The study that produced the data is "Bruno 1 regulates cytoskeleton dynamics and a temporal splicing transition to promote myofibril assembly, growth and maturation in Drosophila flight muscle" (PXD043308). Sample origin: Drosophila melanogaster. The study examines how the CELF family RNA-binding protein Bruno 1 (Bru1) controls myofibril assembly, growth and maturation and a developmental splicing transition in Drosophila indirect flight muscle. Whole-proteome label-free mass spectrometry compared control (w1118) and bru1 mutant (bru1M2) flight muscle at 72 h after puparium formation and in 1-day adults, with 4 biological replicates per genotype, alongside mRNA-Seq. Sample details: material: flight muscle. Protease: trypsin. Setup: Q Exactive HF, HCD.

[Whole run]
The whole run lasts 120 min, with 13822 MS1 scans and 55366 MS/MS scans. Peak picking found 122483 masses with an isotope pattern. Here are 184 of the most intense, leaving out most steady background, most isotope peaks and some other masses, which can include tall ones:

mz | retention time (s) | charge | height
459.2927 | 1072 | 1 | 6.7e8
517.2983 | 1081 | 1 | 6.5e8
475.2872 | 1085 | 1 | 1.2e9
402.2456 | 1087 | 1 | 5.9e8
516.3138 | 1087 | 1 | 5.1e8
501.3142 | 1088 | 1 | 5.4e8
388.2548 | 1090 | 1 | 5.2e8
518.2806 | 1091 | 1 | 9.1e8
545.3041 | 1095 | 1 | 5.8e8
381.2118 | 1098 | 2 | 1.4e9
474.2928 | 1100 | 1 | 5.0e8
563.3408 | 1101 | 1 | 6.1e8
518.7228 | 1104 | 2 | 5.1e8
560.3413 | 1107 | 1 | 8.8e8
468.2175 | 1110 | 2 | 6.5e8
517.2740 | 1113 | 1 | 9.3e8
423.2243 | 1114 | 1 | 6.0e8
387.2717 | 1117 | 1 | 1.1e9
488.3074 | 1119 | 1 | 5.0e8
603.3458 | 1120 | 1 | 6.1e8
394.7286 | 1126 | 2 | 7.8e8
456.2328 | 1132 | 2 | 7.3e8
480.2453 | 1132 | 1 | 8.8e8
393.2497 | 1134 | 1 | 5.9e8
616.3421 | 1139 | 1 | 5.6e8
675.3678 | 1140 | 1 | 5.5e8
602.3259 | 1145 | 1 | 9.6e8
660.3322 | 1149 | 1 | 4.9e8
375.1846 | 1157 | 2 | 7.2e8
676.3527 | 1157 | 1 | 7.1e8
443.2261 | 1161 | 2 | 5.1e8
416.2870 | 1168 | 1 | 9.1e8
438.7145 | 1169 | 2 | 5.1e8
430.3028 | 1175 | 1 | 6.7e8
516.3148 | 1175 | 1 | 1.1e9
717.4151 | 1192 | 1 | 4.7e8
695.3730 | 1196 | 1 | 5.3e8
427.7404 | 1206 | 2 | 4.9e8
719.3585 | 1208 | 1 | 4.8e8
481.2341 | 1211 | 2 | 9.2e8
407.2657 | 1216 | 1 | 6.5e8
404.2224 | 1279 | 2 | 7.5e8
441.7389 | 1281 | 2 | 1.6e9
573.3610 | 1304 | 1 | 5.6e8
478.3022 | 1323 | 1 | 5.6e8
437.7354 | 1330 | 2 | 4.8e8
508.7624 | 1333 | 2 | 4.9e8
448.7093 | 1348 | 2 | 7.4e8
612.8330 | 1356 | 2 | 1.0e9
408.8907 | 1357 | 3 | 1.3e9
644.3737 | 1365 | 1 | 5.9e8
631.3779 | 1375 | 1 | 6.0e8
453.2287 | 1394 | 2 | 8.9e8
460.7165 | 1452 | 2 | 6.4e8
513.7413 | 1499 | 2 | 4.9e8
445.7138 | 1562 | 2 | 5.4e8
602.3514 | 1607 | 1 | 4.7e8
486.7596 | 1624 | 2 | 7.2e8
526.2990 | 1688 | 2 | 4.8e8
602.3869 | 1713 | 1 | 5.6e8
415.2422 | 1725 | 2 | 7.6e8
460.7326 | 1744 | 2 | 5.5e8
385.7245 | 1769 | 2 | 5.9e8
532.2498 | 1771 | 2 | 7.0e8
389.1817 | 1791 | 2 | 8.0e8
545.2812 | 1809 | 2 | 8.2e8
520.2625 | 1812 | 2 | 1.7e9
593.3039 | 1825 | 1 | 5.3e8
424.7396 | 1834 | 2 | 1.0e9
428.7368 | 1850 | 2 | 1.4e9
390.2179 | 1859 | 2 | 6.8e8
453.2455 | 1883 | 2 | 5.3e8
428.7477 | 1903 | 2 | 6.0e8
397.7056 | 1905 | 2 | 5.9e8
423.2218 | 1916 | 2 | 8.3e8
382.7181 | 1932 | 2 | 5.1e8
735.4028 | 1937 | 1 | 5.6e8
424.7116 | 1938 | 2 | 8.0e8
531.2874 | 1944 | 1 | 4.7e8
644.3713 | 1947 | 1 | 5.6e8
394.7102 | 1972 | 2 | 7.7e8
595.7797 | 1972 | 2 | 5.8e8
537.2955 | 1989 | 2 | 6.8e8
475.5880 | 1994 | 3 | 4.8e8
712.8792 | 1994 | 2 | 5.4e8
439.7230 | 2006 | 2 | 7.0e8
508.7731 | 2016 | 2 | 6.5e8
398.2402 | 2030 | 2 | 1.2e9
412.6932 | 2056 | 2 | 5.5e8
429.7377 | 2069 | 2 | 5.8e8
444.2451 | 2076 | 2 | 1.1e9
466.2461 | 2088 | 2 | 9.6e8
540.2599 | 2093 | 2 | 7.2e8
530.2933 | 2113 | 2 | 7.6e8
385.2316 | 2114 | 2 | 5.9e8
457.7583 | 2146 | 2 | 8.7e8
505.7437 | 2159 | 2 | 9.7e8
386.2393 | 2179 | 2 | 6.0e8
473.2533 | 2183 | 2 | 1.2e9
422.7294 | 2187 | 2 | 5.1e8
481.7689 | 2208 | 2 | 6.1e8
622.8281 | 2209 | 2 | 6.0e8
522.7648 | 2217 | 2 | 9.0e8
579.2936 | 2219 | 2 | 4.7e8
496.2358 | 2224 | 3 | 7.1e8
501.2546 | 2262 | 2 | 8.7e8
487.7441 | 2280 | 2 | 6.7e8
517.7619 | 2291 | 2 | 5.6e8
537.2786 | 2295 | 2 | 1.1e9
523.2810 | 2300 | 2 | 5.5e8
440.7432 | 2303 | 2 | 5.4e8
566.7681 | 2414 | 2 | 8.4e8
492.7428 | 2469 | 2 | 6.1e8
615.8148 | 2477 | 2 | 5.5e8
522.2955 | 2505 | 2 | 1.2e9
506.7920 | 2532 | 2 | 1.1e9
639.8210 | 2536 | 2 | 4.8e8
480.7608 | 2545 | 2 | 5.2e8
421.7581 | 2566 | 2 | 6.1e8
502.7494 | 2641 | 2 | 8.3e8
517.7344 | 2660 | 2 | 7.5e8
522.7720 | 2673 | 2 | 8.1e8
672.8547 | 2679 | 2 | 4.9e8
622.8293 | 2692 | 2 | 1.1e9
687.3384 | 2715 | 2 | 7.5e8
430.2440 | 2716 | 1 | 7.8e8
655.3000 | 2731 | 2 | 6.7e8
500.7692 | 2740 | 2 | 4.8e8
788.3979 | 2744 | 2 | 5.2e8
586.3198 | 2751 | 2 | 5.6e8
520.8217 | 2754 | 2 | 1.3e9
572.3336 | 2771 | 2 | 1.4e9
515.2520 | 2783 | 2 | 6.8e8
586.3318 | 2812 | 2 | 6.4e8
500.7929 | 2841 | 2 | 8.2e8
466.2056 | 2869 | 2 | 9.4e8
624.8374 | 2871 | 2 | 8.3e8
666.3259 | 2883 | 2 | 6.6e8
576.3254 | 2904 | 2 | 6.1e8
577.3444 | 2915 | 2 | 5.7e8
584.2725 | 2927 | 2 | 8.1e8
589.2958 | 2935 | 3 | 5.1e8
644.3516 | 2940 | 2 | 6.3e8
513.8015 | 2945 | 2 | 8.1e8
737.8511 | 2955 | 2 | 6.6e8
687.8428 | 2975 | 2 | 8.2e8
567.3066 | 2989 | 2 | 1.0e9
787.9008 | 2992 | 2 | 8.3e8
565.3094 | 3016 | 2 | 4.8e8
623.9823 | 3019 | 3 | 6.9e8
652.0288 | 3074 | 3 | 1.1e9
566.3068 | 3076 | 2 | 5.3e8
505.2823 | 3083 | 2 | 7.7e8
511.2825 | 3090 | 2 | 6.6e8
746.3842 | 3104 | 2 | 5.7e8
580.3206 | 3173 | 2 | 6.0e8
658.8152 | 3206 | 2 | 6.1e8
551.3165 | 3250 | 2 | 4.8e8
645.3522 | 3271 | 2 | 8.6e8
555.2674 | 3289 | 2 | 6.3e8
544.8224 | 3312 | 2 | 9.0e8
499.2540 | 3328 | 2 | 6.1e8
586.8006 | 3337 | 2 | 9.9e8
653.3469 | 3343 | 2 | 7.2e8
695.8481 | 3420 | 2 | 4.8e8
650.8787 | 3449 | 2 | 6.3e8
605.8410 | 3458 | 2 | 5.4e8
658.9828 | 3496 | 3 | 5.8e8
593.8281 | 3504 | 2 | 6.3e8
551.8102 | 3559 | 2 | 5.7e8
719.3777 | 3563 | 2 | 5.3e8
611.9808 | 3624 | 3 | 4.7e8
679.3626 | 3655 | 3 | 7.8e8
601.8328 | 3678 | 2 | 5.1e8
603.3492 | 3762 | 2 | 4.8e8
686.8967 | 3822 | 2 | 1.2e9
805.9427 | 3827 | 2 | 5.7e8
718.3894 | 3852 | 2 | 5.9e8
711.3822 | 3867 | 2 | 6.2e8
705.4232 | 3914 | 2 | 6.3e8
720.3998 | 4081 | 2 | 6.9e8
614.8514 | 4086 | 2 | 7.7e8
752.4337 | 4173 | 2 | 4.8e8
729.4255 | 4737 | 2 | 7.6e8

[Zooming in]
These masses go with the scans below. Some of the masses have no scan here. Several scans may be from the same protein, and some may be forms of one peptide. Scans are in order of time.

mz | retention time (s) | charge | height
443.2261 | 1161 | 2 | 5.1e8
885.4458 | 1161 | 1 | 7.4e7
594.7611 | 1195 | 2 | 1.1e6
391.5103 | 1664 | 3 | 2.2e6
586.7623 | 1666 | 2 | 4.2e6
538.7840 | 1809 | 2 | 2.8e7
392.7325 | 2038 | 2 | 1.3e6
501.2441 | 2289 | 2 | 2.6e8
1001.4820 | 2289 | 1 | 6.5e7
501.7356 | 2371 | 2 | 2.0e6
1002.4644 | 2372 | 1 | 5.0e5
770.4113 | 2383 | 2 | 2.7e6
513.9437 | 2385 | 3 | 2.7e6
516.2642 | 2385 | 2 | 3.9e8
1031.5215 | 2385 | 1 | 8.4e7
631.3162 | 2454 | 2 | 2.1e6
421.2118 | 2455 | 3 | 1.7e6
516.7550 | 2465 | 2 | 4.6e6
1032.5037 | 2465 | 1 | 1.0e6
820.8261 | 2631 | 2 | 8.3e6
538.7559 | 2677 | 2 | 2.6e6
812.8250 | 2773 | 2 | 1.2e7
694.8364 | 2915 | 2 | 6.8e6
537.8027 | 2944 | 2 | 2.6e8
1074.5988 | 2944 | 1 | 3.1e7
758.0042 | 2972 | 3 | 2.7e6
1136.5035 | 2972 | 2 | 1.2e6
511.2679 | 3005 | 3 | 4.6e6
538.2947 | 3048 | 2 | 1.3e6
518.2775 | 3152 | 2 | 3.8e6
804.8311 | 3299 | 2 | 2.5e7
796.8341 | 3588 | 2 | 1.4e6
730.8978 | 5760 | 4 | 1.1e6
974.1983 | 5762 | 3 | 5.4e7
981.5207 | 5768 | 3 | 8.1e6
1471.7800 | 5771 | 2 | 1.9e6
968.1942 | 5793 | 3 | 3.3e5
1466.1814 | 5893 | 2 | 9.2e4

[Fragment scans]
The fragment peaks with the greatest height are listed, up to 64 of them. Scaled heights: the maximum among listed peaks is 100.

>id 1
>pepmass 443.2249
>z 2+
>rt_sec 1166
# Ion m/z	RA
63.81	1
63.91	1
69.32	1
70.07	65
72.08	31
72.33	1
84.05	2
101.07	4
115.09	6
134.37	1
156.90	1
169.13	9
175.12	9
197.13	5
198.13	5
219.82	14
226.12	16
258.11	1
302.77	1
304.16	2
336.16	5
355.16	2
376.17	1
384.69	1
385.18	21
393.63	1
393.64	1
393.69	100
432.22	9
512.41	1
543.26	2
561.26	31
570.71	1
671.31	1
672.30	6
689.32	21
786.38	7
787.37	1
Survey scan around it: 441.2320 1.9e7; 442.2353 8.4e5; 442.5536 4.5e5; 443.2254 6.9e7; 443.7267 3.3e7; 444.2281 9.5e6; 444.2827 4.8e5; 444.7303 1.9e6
Likeliest peptide: VPQEQER - 99%
Peak identities:
393.69  y6(2+)
70.07  imm(P)
72.08  imm(V)
561.26  y4
385.18  y6-17(2+)
689.32  y5
226.12  internal PQ
169.13  a2
175.12  y1
432.22  y3
786.38  y6
672.30  y5-17
197.13  b2
336.16  y5-18(2+)
198.13  internal PQ-28
101.07  imm(Q)
355.16  internal PQE
304.16  y2
84.05  imm(E-18)
543.26  y4-18
671.31  y5-18
258.11  internal QE
384.69  y6-18(2+)

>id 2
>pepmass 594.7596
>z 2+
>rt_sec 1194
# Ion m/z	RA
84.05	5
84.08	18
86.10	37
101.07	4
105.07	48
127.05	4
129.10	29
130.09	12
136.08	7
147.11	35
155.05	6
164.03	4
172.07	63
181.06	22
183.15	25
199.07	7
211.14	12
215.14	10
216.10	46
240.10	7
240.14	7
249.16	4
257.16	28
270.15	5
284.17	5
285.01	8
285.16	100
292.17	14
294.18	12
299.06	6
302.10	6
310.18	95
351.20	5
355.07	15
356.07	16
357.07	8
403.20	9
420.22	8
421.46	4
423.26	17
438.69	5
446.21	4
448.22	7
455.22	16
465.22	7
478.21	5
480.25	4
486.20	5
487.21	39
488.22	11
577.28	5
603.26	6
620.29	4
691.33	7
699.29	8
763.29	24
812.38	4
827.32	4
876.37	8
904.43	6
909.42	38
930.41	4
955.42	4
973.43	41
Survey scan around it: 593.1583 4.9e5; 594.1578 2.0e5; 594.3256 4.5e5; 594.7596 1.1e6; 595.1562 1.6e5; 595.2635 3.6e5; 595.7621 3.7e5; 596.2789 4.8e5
Likeliest peptide: SQPLC[Carbamidomethyl]DGM[Oxidation]HK - 99%
Peak identities:
285.16  a3
216.10  b2
973.43  y8
487.21  y8(2+)
909.42  y8-64
86.10  imm(L/I)
147.11  y1
129.10  y1-18
763.29  y6
84.08  imm(K-17)
455.22  y8-64(2+)
130.09  y1-17
488.22  y4
699.29  y6-64
876.37  y7
199.07  b2-17
603.26  y5
84.05  imm(Q-17)
438.69  y7(2+)
284.17  y2
486.20  internal PLC[Carbamidomethyl]D
478.21  y8-18(2+)
101.07  imm(Q)
955.42  y8-18

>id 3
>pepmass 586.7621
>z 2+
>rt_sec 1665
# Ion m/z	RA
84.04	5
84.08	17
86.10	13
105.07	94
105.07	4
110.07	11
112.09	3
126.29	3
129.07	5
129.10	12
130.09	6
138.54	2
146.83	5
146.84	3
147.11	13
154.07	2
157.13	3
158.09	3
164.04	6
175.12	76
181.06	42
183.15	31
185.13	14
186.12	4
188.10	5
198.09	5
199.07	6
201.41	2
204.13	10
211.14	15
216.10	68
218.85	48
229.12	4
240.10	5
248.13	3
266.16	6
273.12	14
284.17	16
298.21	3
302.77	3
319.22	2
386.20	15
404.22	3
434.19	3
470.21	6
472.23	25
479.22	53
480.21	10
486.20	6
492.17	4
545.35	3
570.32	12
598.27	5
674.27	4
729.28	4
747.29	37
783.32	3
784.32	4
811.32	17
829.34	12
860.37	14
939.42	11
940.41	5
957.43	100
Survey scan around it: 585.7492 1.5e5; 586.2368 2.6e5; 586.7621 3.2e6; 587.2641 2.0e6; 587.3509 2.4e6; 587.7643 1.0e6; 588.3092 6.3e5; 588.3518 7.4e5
Relative to scan 2, the neutral mass is about 15.99 Da lighter. The peaks in common include that scan's b2, y1 and y2. Moved by the same mass, divided by the ion's charge: scan 2's y4 to 472.23, y6 to 747.29, y7 to 860.37, y8 to 957.43, y8(2+) to 479.22.
Likeliest peptide: SQPLC[Carbamidomethyl]DGMHK - 99%
Peak identities:
957.43  y8
216.10  b2
479.22  y8(2+)
747.29  y6
183.15  internal PL-28
472.23  y4
84.08  imm(K-17)
284.17  y2
211.14  internal PL
860.37  y7
147.11  y1
86.10  imm(L/I)
129.10  y1-18
939.42  y8-18
110.07  imm(H)
266.16  y2-18
470.21  y8-18(2+)
130.09  y1-17
486.20  internal PLC[Carbamidomethyl]D
199.07  b2-17
188.10  a2
198.09  b2-18
84.04  imm(Q-17)
729.28  y6-18

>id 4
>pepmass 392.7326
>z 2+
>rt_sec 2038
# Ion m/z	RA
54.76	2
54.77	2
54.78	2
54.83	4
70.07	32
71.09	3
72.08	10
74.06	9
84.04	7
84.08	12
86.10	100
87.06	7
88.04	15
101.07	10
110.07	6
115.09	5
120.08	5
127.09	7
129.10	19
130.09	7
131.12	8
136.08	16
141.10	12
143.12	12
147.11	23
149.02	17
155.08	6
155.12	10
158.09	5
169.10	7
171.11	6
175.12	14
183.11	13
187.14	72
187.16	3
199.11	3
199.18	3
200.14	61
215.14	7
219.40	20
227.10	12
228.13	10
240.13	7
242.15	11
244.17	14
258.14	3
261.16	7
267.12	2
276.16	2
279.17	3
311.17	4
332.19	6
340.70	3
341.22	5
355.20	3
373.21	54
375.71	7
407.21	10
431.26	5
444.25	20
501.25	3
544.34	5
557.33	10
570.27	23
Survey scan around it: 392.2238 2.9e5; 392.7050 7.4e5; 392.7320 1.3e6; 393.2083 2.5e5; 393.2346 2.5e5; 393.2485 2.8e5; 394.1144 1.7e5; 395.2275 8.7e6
Likeliest peptide: none found

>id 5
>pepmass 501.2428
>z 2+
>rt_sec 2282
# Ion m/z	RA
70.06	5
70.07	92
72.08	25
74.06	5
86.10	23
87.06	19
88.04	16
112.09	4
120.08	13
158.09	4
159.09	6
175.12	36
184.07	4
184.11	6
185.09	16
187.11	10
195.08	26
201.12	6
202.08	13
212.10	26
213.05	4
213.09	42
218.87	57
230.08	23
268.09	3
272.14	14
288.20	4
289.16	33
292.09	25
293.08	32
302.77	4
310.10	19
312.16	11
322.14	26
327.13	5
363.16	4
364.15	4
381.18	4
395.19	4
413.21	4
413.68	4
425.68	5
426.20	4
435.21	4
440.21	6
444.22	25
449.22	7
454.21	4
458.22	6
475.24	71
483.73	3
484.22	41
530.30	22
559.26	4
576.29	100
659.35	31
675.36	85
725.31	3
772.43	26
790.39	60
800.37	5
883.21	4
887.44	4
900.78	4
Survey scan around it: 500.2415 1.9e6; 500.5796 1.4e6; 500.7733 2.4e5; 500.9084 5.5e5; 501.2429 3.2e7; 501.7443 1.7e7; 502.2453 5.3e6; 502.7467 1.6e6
Likeliest peptide: NPDVTWNR - 99%
Peak identities:
576.29  y4
70.07  imm(P)
675.36  y5
475.24  y3
790.39  y6
213.09  internal PD
175.12  y1
289.16  y2
212.10  b2
195.08  b2-17
72.08  imm(V)
444.22  y7(2+)
87.06  a1
310.10  b3-17
185.09  internal PD-28
88.04  imm(D)
272.14  y2-17
312.16  internal PDV
201.12  internal VT
458.22  y3-17
159.09  imm(W)
184.11  a2
74.06  imm(T)
327.13  b3
426.20  b4
559.26  y4-17
887.44  y7
158.09  y1-17
112.09  imm(R-17)

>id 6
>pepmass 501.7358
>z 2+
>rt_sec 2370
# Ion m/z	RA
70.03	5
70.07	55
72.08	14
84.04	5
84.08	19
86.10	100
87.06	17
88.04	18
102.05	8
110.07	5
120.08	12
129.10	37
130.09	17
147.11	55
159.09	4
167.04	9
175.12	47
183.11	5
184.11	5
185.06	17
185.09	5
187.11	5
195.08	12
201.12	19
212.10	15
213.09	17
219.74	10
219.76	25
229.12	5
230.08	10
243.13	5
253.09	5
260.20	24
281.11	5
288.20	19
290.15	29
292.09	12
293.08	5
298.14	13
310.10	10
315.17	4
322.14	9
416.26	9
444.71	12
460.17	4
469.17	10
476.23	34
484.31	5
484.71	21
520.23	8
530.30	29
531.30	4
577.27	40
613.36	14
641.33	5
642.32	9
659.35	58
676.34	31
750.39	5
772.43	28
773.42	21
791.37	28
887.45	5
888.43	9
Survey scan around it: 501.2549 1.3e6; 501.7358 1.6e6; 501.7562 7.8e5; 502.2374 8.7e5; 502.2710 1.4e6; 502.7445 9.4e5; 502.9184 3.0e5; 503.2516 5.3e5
Against scan 5, the neutral mass is about 0.99 Da heavier. Shared peaks include scan 5's b2 and y1. Shifted by that mass: scan 5's y2 to 290.15, y3 to 476.23, y4 to 577.27, y5 to 676.34, y6 to 791.37.
Likeliest peptide: NPDVTWN[Deamidated]R - 99%
Peak identities:
70.07  imm(P)
175.12  y1
577.27  y4
476.23  y3
676.34  y5
290.15  y2
791.37  y6
88.04  imm(D)
87.06  a1
212.10  b2
72.08  imm(V)
195.08  b2-17
444.71  y7(2+)
310.10  b3-17
184.11  a2
159.09  imm(W)

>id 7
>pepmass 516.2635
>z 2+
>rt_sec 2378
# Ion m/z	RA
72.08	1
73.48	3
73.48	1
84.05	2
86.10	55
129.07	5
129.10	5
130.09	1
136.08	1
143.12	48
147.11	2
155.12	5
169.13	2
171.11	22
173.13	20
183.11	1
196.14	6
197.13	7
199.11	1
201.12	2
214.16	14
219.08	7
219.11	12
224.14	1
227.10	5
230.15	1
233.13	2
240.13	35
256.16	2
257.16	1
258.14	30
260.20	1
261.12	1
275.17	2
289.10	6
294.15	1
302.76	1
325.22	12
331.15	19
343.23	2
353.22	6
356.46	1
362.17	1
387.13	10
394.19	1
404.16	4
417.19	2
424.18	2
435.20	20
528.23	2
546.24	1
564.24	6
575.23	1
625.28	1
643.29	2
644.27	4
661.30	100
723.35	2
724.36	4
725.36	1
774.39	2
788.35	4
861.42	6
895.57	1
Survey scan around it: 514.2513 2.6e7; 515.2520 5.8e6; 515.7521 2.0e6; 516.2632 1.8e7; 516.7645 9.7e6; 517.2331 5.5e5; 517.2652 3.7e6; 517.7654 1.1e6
Likeliest peptide: GLSIPEC[Carbamidomethyl]QK - 99%
Peak identities:
661.30  y5
86.10  imm(L/I)
143.12  a2
240.13  b3-18
258.14  b3
171.11  b2
435.20  y3
173.13  internal LS-28
331.15  y5(2+)
387.13  internal PEC[Carbamidomethyl]
564.24  y4
353.22  b4-18
861.42  y7
289.10  internal C[Carbamidomethyl]Q
227.10  internal PE
129.10  y1-18
644.27  y5-17
147.11  y1
201.12  internal LS
643.29  y5-18
774.39  y6
84.05  imm(E-18)
417.19  y3-18
275.17  y2
257.16  y2-18
183.11  internal LS-18
546.24  y4-18
230.15  a3
130.09  y1-17
199.11  internal PE-28

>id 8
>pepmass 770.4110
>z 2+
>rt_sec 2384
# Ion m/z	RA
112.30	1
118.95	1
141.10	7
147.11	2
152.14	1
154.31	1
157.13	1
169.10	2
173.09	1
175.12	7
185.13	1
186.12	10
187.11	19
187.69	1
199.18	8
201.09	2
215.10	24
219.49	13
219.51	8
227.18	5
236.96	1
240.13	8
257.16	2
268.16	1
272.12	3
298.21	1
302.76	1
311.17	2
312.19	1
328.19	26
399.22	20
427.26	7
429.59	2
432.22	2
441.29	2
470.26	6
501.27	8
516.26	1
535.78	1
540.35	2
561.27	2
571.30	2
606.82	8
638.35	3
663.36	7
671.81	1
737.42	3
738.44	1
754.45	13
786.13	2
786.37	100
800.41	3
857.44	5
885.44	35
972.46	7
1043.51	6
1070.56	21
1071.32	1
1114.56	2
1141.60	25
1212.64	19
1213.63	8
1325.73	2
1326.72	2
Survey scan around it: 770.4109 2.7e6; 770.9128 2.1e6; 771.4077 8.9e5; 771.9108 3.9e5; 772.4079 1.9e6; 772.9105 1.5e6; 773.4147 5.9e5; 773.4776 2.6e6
Compared with scan 1, this peptide measures about 654.37 Da heavier. Recurring here: that scan's y1, y3, y4 and y6.
Likeliest peptide: DVLAAK[Carbamidomethyl]VPQEQER - 90%
Peak identities:
786.37  y6
885.44  y7
328.19  b3
1141.60  y9
215.10  b2
1070.56  y8
399.22  b4
1212.64  y10
187.11  a2
754.45  b7
606.82  y10(2+)
663.36  y11(2+)
175.12  y1
427.26  internal AAK[Carbamidomethyl]V
470.26  b5
737.42  b7-17
638.35  b6-17
1326.72  y11 isotope
571.30  y9(2+)
1325.73  y11
441.29  internal LAAK[Carbamidomethyl]
432.22  y3
257.16  internal AK[Carbamidomethyl]
561.27  y4
185.13  internal LA
157.13  internal LA-28
535.78  y8(2+)

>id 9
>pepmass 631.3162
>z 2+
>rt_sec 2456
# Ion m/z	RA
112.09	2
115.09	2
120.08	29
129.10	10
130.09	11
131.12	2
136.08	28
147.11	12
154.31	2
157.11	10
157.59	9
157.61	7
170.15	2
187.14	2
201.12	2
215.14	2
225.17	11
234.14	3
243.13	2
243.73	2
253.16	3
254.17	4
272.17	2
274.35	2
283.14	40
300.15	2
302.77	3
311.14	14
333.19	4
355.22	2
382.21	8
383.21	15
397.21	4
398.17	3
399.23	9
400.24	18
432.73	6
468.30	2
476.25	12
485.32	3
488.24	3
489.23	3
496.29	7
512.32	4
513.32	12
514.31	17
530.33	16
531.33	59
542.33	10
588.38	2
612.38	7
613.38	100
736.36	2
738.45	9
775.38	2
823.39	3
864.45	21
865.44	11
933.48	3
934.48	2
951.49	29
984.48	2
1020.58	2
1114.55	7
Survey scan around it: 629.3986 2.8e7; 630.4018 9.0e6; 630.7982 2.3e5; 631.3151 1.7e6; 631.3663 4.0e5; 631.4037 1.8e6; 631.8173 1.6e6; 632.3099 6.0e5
Likeliest peptide: FYSPVRDYSK - 99%
Peak identities:
283.14  a2
120.08  imm(F)
951.49  y8
136.08  imm(Y)
864.45  y7
311.14  b2
147.11  y1
476.25  y8(2+)
130.09  y1-17
129.10  y1-18
1114.55  y9
432.73  y7(2+)
397.21  y3
933.48  y8-18
398.17  b3
234.14  y2
112.09  imm(R-17)

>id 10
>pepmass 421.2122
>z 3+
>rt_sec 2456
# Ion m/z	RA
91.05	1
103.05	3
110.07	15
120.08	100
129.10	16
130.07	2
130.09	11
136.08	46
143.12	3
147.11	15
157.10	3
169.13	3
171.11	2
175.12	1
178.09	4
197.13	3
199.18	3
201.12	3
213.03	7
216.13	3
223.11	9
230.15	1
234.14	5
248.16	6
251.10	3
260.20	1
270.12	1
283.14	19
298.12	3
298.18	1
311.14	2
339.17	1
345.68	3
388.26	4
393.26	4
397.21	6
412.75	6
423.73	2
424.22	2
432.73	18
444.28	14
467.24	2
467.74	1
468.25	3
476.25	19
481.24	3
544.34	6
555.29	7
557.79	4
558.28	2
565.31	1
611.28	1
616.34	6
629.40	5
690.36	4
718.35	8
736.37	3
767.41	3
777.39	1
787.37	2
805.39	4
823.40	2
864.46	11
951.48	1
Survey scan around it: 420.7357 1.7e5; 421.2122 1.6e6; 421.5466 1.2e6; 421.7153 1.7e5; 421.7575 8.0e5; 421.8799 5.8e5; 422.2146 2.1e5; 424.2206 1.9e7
The same neutral mass as scan 9, at another charge and at about the same time. The peaks in common include that scan's b2, y1, y2, y3, y7, y7(2+), y8 and y8(2+).
Likeliest peptide: FYSPVRDYSK - 99%
Peak identities:
120.08  imm(F)
136.08  imm(Y)
476.25  y8(2+)
283.14  a2
432.73  y7(2+)
129.10  y1-18
147.11  y1
864.46  y7
130.09  y1-17
223.11  internal YS-28
718.35  internal PVRDYS
397.21  y3
234.14  y2
557.79  y9(2+)
468.25  internal PVRD
169.13  internal PV-28
216.13  y2-18
767.41  y6
251.10  internal YS
197.13  internal PV
424.22  y7-17(2+)
423.73  y7-18(2+)
467.24  y8-18(2+)
311.14  b2
951.48  y8
467.74  y8-17(2+)

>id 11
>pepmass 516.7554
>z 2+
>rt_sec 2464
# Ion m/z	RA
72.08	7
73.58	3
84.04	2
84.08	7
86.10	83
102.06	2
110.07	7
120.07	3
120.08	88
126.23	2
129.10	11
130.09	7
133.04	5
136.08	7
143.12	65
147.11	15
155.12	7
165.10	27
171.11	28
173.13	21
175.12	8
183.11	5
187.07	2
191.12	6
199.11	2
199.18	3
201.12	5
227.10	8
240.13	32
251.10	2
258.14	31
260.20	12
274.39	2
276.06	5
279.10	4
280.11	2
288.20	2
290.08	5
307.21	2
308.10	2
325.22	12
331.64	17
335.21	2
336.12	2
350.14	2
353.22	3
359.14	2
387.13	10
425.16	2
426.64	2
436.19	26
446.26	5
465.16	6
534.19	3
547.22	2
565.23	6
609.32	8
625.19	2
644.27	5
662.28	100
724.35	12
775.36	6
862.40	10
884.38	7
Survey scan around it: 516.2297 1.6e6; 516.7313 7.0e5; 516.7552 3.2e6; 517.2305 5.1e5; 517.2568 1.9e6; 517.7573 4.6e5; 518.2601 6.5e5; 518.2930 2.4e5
Against scan 7, this peptide measures about 0.98 Da heavier. The peaks in common include that scan's b2, b3 and y1. Moved by the same mass, divided by the ion's charge: scan 7's y3 to 436.19, y4 to 565.23, y5 to 662.28, y5(2+) to 331.64, y6 to 775.36.
Likeliest peptide: GLSIPEC[Carbamidomethyl]Q[Deamidated]K - 99%
Peak identities:
662.28  y5
86.10  imm(L/I)
143.12  a2
240.13  b3-18
258.14  b3
171.11  b2
436.19  y3
173.13  internal LS-28
331.64  y5(2+)
147.11  y1
129.10  y1-18
387.13  internal PEC[Carbamidomethyl]
862.40  y7
227.10  internal PE
84.08  imm(K-17)
130.09  y1-17
565.23  y4
775.36  y6
183.11  internal LS-18
290.08  internal EC[Carbamidomethyl]
644.27  y5-18
201.12  internal LS
133.04  imm(C(cam))
353.22  b4-18
84.04  imm(E-18)
547.22  y4-18
199.11  internal PE-28
102.06  imm(E)

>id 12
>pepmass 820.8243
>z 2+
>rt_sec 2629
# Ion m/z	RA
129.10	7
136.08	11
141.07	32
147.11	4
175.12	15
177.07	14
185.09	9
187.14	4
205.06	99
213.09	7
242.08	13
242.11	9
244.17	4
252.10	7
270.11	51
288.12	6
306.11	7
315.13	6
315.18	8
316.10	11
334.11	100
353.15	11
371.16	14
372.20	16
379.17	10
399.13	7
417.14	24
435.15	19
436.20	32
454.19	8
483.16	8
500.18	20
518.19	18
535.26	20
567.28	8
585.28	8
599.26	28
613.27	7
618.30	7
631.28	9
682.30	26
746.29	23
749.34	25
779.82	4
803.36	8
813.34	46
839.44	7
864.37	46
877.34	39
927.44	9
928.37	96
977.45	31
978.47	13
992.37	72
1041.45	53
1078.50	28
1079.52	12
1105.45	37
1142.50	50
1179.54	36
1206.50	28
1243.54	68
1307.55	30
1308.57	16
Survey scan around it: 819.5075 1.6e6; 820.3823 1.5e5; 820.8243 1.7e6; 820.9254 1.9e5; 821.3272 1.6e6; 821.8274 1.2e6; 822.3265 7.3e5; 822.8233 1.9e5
Likeliest peptide: M[Oxidation]GETTIDMM[Dioxidation]YGGMR - 55%; alternatively M[Oxidation]GETTIDMMYGGM[Dioxidation]R - 30%
Peak identities (best match):
334.11  b3
205.06  b2
992.37  y8
270.11  b3-64
877.34  y7
1105.45  y9
141.07  b2-64
1307.55  y11
1206.50  y10
417.14  b4-18
746.29  y6
435.15  b4
518.19  b5-18
175.12  y1
177.07  a2
371.16  b4-64
316.10  b3-18
136.08  imm(Y)
631.28  b6-18
306.11  a3
288.12  internal GET

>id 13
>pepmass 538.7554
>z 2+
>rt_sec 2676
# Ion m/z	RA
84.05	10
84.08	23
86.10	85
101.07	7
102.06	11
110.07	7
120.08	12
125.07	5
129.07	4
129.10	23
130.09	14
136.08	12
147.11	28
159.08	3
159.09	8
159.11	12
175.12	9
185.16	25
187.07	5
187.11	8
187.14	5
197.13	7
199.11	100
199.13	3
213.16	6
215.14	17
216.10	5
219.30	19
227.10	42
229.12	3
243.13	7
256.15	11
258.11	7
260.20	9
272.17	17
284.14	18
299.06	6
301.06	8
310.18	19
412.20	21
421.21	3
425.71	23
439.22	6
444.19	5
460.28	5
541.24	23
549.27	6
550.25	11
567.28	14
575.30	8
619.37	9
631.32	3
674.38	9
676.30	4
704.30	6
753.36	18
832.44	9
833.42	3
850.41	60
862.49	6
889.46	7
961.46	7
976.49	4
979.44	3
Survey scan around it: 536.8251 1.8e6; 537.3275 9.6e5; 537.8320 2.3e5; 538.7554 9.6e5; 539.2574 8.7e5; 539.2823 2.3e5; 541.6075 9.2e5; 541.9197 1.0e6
Likeliest peptide: PEPWQEYK - 99%
Peak identities:
199.11  a2
850.41  y6
227.10  b2
147.11  y1
425.71  y6(2+)
541.24  internal EPWQ
84.08  imm(K-17)
129.10  y1-18
412.20  internal PWQ
310.18  y2
284.14  y4(2+)
753.36  y5
130.09  y1-17
567.28  y4
136.08  imm(Y)
550.25  y4-17
102.06  imm(E)
84.05  imm(E-18)
159.09  imm(W)
101.07  imm(Q)
258.11  internal QE
704.30  internal PWQEY
439.22  y3
549.27  y4-18
444.19  internal WQE

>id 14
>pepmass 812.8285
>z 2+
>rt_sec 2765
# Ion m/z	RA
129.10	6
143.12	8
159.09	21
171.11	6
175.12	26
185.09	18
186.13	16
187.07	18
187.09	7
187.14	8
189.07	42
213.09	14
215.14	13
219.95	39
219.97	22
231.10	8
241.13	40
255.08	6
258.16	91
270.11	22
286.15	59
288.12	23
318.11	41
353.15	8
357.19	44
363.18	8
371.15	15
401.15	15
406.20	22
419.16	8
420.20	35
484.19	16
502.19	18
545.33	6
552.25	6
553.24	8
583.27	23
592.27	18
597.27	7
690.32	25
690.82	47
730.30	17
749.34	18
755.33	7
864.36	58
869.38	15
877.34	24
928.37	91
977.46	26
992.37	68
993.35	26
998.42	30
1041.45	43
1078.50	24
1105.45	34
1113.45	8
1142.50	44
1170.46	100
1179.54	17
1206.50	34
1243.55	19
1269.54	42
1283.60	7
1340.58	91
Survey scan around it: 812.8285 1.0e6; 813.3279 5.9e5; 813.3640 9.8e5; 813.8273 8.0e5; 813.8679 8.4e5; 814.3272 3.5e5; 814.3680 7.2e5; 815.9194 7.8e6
Likeliest peptide: MGETTIDM[Oxidation]M[Oxidation]YGGMR - 99%
Peak identities:
928.37  y8-64
992.37  y8
1142.50  y10-64
1041.45  y9-64
189.07  b2
318.11  b3
420.20  y4
1206.50  y10
1105.45  y9
175.12  y1
877.34  y7
583.27  y5
288.12  internal GET
270.11  internal GET-18
1243.55  y11-64
502.19  b5-18
730.30  y6
401.15  b4-18
419.16  b4
363.18  y3
Probable co-eluting peptide: WVAVGDENYGEGSSR (2+, m/z 813.36): b2 286.15, b3 357.19, y4 406.20, y6 592.27, y7 755.33, y8 869.38, y9 998.42, y10 1113.45, y11 1170.46, y12 1269.54, y13 1340.58

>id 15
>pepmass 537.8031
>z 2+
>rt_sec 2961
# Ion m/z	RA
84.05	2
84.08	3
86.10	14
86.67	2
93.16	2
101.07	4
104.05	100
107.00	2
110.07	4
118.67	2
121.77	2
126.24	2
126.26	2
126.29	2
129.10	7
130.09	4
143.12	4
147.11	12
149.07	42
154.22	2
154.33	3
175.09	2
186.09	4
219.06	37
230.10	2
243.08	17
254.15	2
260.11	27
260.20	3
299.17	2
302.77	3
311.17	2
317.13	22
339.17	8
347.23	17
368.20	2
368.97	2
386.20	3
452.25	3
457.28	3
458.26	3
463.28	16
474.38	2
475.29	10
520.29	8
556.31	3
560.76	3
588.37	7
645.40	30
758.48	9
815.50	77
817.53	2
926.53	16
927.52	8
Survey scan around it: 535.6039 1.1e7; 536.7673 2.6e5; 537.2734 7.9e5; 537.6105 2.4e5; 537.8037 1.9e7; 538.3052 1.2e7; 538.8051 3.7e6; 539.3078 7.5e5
Likeliest peptide: MQGLGLQSLK - 99%
Peak identities:
104.05  imm(M)
815.50  y8
645.40  y6
260.11  b2
317.13  b3
243.08  b2-17
347.23  y3
926.53  y9-17
463.28  y9-18(2+)
86.10  imm(L/I)
147.11  y1
475.29  y4
758.48  y7
129.10  y1-18
588.37  y5
101.07  imm(Q)
130.09  y1-17
186.09  internal QG
84.08  imm(K-17)
457.28  y4-18
260.20  y2
458.26  y4-17
299.17  internal QGL
84.05  imm(Q-17)

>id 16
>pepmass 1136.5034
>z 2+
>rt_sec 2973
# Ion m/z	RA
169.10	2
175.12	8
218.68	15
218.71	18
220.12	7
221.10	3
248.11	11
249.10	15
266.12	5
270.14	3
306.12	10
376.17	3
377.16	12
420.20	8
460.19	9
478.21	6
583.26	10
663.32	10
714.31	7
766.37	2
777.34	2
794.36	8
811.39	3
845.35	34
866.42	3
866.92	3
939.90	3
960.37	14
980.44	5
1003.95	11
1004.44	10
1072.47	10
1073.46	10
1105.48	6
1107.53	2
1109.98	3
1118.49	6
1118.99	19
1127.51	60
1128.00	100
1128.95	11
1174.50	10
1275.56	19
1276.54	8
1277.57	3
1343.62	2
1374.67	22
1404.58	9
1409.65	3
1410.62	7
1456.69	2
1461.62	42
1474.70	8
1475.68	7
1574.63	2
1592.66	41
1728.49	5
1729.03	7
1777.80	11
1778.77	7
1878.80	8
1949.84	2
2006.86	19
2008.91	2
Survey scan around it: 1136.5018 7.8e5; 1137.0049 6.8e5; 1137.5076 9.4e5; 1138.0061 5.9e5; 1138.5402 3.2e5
Relative to scan 14, this peptide measures about 647.35 Da heavier. The peaks in common include that scan's y1, y4 and y5.
Likeliest peptide: QHGATK[Carbamidomethyl]MGETTIDMMYGGMR - 90%
Peak identities:
1128.00  p-17(2+)
1127.51  p-18(2+)
1461.62  y13
1592.66  y14
845.35  y7
1275.56  y11
2006.86  y18
249.10  b2-17
960.37  y8
377.16  b4-17
1003.95  y18(2+)
1777.80  y15
248.11  b2-18
663.32  b6-17
583.26  y5
1072.47  y19(2+)
306.12  b3-17
1073.46  y9
1174.50  y10
1404.58  y12
794.36  b7-17
175.12  y1
420.20  y4
1878.80  y16
714.31  y6
1410.62  b13-17
478.21  b5-17
980.44  b9-17
266.12  b2
376.17  b4-18
939.90  y16(2+)
811.39  b7
1409.65  b13-18
1949.84  y17
1574.63  y14-18

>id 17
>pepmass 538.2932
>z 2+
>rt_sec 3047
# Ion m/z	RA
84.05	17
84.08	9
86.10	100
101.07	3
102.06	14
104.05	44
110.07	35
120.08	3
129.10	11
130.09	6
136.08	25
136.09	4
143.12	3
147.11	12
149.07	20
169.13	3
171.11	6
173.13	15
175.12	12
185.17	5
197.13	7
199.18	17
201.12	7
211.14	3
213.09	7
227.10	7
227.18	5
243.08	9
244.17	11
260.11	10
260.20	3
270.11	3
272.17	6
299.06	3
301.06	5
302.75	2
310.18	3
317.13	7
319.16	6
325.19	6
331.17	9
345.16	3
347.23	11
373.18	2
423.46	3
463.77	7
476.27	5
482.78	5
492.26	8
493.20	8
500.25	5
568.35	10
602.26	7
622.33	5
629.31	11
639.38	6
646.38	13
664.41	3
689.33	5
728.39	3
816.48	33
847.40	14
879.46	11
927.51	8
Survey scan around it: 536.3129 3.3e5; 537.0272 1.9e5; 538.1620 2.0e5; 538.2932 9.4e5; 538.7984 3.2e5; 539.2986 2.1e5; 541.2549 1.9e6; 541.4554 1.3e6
Against scan 15, the neutral mass is about 0.98 Da heavier. Recurring here: scan 15's b2, b3, y1, y2 and y3. Shifted by that mass: that scan's y4 to 476.27, y6 to 646.38, y8 to 816.48.
Likeliest peptide: MQGLGLQ[Deamidated]SLK - 99%
Peak identities:
86.10  imm(L/I)
104.05  imm(M)
816.48  y8
84.05  imm(Q-17)
173.13  internal SL-28
646.38  y6
147.11  y1
129.10  y1-18
347.23  y3
260.11  b2
84.08  imm(K-17)
243.08  b2-17
927.51  y9-17
317.13  b3
201.12  internal SL
463.77  y9-18(2+)
130.09  y1-17
171.11  internal GL
476.27  y4
101.07  imm(Q)
260.20  y2
143.12  internal GL-28

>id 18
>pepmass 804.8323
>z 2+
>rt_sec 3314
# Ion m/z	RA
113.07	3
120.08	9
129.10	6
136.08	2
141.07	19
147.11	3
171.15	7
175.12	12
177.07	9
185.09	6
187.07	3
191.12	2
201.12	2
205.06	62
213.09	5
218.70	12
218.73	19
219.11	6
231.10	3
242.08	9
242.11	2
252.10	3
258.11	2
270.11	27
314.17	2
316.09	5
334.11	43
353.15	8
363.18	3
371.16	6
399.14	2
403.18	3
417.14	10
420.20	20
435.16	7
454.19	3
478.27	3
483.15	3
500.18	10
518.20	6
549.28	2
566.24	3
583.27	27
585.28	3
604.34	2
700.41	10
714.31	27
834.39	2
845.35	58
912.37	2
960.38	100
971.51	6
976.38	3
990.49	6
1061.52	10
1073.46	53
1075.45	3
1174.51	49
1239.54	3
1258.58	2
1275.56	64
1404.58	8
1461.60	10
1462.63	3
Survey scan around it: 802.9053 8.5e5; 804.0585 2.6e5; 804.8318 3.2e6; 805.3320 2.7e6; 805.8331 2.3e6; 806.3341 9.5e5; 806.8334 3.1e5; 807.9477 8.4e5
Against scan 14, the neutral mass is about 15.99 Da lighter. Recurring here: scan 14's y1, y3, y4 and y5. Moved by the same mass: that scan's y6 to 714.31.
Likeliest peptide: M[Oxidation]GETTIDMMYGGMR - 99%
Peak identities:
960.38  y8
1275.56  y11
205.06  b2
845.35  y7
1073.46  y9
1174.51  y10
334.11  b3
270.11  b3-64
583.27  y5
714.31  y6
420.20  y4
141.07  b2-64
175.12  y1
417.14  b4-18
177.07  a2
435.16  b4
371.16  b4-64
518.20  b5-18
316.09  b3-18
213.09  internal ET-18
403.18  y4-17
187.07  internal GE
363.18  y3
566.24  y5-17
231.10  internal ET
136.08  imm(Y)

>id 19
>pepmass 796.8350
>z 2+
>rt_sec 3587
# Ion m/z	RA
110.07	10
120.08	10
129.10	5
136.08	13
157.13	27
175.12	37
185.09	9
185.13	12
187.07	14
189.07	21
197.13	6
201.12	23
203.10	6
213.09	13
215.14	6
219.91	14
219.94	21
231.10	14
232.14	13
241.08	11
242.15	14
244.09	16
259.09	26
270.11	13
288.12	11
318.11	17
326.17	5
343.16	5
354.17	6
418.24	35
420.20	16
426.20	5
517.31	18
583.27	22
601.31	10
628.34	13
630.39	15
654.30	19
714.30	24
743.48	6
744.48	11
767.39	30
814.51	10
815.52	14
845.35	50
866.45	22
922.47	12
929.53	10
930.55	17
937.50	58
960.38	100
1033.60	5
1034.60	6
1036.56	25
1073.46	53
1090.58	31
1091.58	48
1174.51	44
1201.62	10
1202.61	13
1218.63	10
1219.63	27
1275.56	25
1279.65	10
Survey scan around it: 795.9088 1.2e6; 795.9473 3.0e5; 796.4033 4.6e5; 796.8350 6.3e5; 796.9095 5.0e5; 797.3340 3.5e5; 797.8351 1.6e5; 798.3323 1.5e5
Compared with scan 18, the neutral mass is about 15.99 Da lighter. Recurring here: scan 18's y4, y5, y6, y7, y8, y9, y10 and y11. Shifted by that mass: scan 18's b2 to 189.07, b3 to 318.11.
Likeliest peptide: MGETTIDMMYGGMR - 99%
Peak identities:
960.38  y8
1073.46  y9
845.35  y7
1174.51  y10
175.12  y1
1275.56  y11
714.30  y6
583.27  y5
189.07  b2
318.11  b3
420.20  y4
136.08  imm(Y)
270.11  internal GET-18
288.12  internal GET

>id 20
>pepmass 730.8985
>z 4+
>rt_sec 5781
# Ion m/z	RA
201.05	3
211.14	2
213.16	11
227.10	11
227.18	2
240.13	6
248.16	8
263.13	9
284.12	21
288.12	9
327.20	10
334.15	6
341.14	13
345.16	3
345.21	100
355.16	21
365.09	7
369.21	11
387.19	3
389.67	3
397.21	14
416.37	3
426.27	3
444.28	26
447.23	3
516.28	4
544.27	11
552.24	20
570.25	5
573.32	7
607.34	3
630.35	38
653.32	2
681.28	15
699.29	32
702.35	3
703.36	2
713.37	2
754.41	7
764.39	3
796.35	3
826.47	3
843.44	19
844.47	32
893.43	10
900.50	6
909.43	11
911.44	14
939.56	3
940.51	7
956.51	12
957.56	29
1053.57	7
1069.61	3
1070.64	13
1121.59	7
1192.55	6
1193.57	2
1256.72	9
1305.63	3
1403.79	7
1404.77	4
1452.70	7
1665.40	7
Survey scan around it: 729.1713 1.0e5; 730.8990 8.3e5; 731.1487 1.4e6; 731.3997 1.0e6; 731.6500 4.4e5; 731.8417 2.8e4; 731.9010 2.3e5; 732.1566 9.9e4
Likeliest peptide: VLPAADGGTEPLPEGLFWLLLTGEVPTK - 90%
Peak identities:
345.21  y3
630.35  y6
844.47  y8
957.56  y9
444.28  y4
355.16  internal PAAD
284.12  internal PEG
911.44  b10
397.21  internal LPEG
1070.64  y10
213.16  b2
544.27  internal PEGLF
893.43  b10-18
327.20  y3-18
1256.72  y11
288.12  internal GTE
248.16  y2
1403.79  y12
573.32  y5
1121.59  b12
240.13  internal PAA
334.15  internal FW
900.50  y16(2+)
607.34  internal PLPEGL
826.47  y8-18
939.56  y9-18
387.19  internal TGEV
447.23  internal LFW
426.27  y4-18
764.39  b9-18
211.14  internal LP
713.37  y7-18
227.18  internal LL

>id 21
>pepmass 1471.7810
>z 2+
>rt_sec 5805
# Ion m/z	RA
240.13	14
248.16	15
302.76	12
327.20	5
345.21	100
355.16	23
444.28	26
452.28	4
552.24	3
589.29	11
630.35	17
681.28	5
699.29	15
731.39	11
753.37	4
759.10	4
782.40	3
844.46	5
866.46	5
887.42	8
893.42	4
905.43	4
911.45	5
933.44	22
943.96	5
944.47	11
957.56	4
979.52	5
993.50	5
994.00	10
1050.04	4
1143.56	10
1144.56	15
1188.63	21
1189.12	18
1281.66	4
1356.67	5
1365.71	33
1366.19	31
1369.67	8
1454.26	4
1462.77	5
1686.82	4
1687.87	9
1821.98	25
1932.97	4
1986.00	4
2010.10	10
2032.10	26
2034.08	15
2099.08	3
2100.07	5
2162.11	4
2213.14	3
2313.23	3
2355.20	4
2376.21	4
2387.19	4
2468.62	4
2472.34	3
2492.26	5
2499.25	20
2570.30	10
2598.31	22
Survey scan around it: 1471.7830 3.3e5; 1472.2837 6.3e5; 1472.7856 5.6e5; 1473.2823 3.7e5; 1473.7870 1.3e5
Compared with scan 20, this peptide measures about 21.98 Da heavier. Shared peaks include scan 20's y2, y3, y4, y6 and y9. Shifted by that mass: that scan's b10 to 933.44, b12 to 1143.56.
Likeliest peptide: VLPAADGGTEPLPEGLFWLLLTGEVPTK with a sodium ion in place of a proton (+21.982 Da); the site is not settled - 90%
Peak identities:
345.21  y3
1365.71  y26(2+)
444.28  y4
355.16  internal PAAD
2598.31  b25
933.44  b10
1188.63  y22(2+)
2499.25  b24
630.35  y6
248.16  y2
240.13  internal PAA
731.39  y7
2010.10  y18
1143.56  b12
1369.67  b14
2100.07  b20 isotope
327.20  y3-18
1462.77  p-18(2+)
905.43  a10
2376.21  y22
1686.82  b17
957.56  y9
1281.66  y24(2+)
452.28  b5
1986.00  b19
2099.08  b20
782.40  b9
2313.23  b22

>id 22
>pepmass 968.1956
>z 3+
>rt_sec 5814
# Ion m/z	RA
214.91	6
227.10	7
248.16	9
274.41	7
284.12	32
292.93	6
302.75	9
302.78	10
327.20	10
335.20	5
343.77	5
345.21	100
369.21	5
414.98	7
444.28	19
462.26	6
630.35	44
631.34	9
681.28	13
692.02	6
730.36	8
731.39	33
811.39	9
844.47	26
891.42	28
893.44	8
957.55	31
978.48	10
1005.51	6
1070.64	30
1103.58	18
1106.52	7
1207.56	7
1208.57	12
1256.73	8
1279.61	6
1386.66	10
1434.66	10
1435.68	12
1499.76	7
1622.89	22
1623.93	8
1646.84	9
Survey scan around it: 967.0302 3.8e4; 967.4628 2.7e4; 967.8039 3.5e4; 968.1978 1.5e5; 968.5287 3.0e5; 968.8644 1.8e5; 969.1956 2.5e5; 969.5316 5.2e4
Likeliest peptide: VLPAAD[Dehydrated]GGTEPLPEGLFWLLLTGEVPTK - 25%; alternatively VLPAADGGTE[Dehydrated]PLPEGLFWLLLTGEVPTK - 5%
Peak identities (best match):
345.21  y3
630.35  y6
731.39  y7
284.12  internal PEG
957.55  y9
1070.64  y10
844.47  y8
444.28  y4
1103.58  b12
1386.66  b15
327.20  y3-18
1646.84  b17
248.16  y2
1256.73  y11
893.44  b10
1499.76  b16
227.10  internal EP

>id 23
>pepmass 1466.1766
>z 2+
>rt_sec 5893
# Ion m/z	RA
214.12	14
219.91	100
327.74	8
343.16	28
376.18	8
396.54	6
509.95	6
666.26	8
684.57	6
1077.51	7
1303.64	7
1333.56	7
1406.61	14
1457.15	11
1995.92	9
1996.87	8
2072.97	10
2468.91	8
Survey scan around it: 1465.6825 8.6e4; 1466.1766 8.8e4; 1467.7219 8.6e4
Likeliest peptide: unidentified

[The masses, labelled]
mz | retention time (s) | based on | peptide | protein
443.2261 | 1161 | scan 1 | VPQEQER | Cs1
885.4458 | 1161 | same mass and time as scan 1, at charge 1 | VPQEQER | Cs1
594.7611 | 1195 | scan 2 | SQPLC[Carbamidomethyl]DGM[Oxidation]HK | RE40412p (Q8SYQ8)
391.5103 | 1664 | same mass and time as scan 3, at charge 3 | SQPLC[Carbamidomethyl]DGMHK | RE40412p (Q8SYQ8)
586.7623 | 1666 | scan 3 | SQPLC[Carbamidomethyl]DGMHK | RE40412p (Q8SYQ8)
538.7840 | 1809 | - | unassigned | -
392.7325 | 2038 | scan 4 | unassigned | -
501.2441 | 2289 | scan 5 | NPDVTWNR | ND-MLRQ
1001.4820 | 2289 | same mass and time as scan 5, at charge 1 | NPDVTWNR | ND-MLRQ
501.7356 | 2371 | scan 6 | NPDVTWN[Deamidated]R | ND-MLRQ
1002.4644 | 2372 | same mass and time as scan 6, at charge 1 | NPDVTWN[Deamidated]R | ND-MLRQ
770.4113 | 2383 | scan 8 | DVLAAK[Carbamidomethyl]VPQEQER | Cs1
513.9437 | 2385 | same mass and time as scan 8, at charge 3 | DVLAAK[Carbamidomethyl]VPQEQER | Cs1
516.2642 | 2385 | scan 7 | GLSIPEC[Carbamidomethyl]QK | Cs1
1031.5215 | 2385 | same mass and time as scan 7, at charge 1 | GLSIPEC[Carbamidomethyl]QK | Cs1
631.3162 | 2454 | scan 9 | FYSPVRDYSK | ND-MLRQ
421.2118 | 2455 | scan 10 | FYSPVRDYSK | ND-MLRQ
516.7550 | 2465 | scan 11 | GLSIPEC[Carbamidomethyl]Q[Deamidated]K | Cs1
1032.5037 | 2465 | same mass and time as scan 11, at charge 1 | GLSIPEC[Carbamidomethyl]Q[Deamidated]K | Cs1
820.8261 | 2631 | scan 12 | M[Oxidation]GETTIDMM[Dioxidation]YGGMR (site uncertain) | Cs1
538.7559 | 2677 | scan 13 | PEPWQEYK | ND-MLRQ
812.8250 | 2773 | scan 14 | MGETTIDM[Oxidation]M[Oxidation]YGGMR | Cs1
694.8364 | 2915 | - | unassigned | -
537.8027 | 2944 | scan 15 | MQGLGLQSLK | ND-MLRQ
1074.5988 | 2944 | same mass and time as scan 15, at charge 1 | MQGLGLQSLK | ND-MLRQ
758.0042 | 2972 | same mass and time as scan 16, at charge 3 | QHGATK[Carbamidomethyl]MGETTIDMMYGGMR | Cs1
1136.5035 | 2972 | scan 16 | QHGATK[Carbamidomethyl]MGETTIDMMYGGMR | Cs1
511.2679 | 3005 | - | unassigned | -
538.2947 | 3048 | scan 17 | MQGLGLQ[Deamidated]SLK | ND-MLRQ
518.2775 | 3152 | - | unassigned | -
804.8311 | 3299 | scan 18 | M[Oxidation]GETTIDMMYGGMR | Cs1
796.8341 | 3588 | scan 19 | MGETTIDMMYGGMR | Cs1
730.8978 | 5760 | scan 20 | VLPAADGGTEPLPEGLFWLLLTGEVPTK | Cs1
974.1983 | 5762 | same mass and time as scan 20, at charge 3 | VLPAADGGTEPLPEGLFWLLLTGEVPTK | Cs1
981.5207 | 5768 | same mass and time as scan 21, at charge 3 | VLPAADGGTEPLPEGLFWLLLTGEVPTK, carrying a sodium ion in place of a proton (+21.982 Da) at an undetermined site | Cs1
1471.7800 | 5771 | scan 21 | VLPAADGGTEPLPEGLFWLLLTGEVPTK with a sodium ion in place of a proton (+21.982 Da) (unlocalised) | Cs1
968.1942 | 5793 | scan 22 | VLPAAD[Dehydrated]GGTEPLPEGLFWLLLTGEVPTK (only a guess) | Cs1, if the peptide is right
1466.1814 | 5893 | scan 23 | unassigned | -

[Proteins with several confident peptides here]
- Scans 1, 7, 8, 11, 12, 14, 16, 18, 19, 20 and 21: 6 peptides of Probable citrate synthase, mitochondrial (Cs1, Q9W401). These scans cover residues 36-48, 55-74 and 96-132 of its 464 residues. Scan 22 may belong here too.
- Scans 5, 6, 9, 10, 13, 15 and 17: 4 peptides of GEO09626p1 (ND-MLRQ, Q8SYJ2). These scans cover residues 1-10, 40-47, 51-58 and 64-73 of its 83 residues.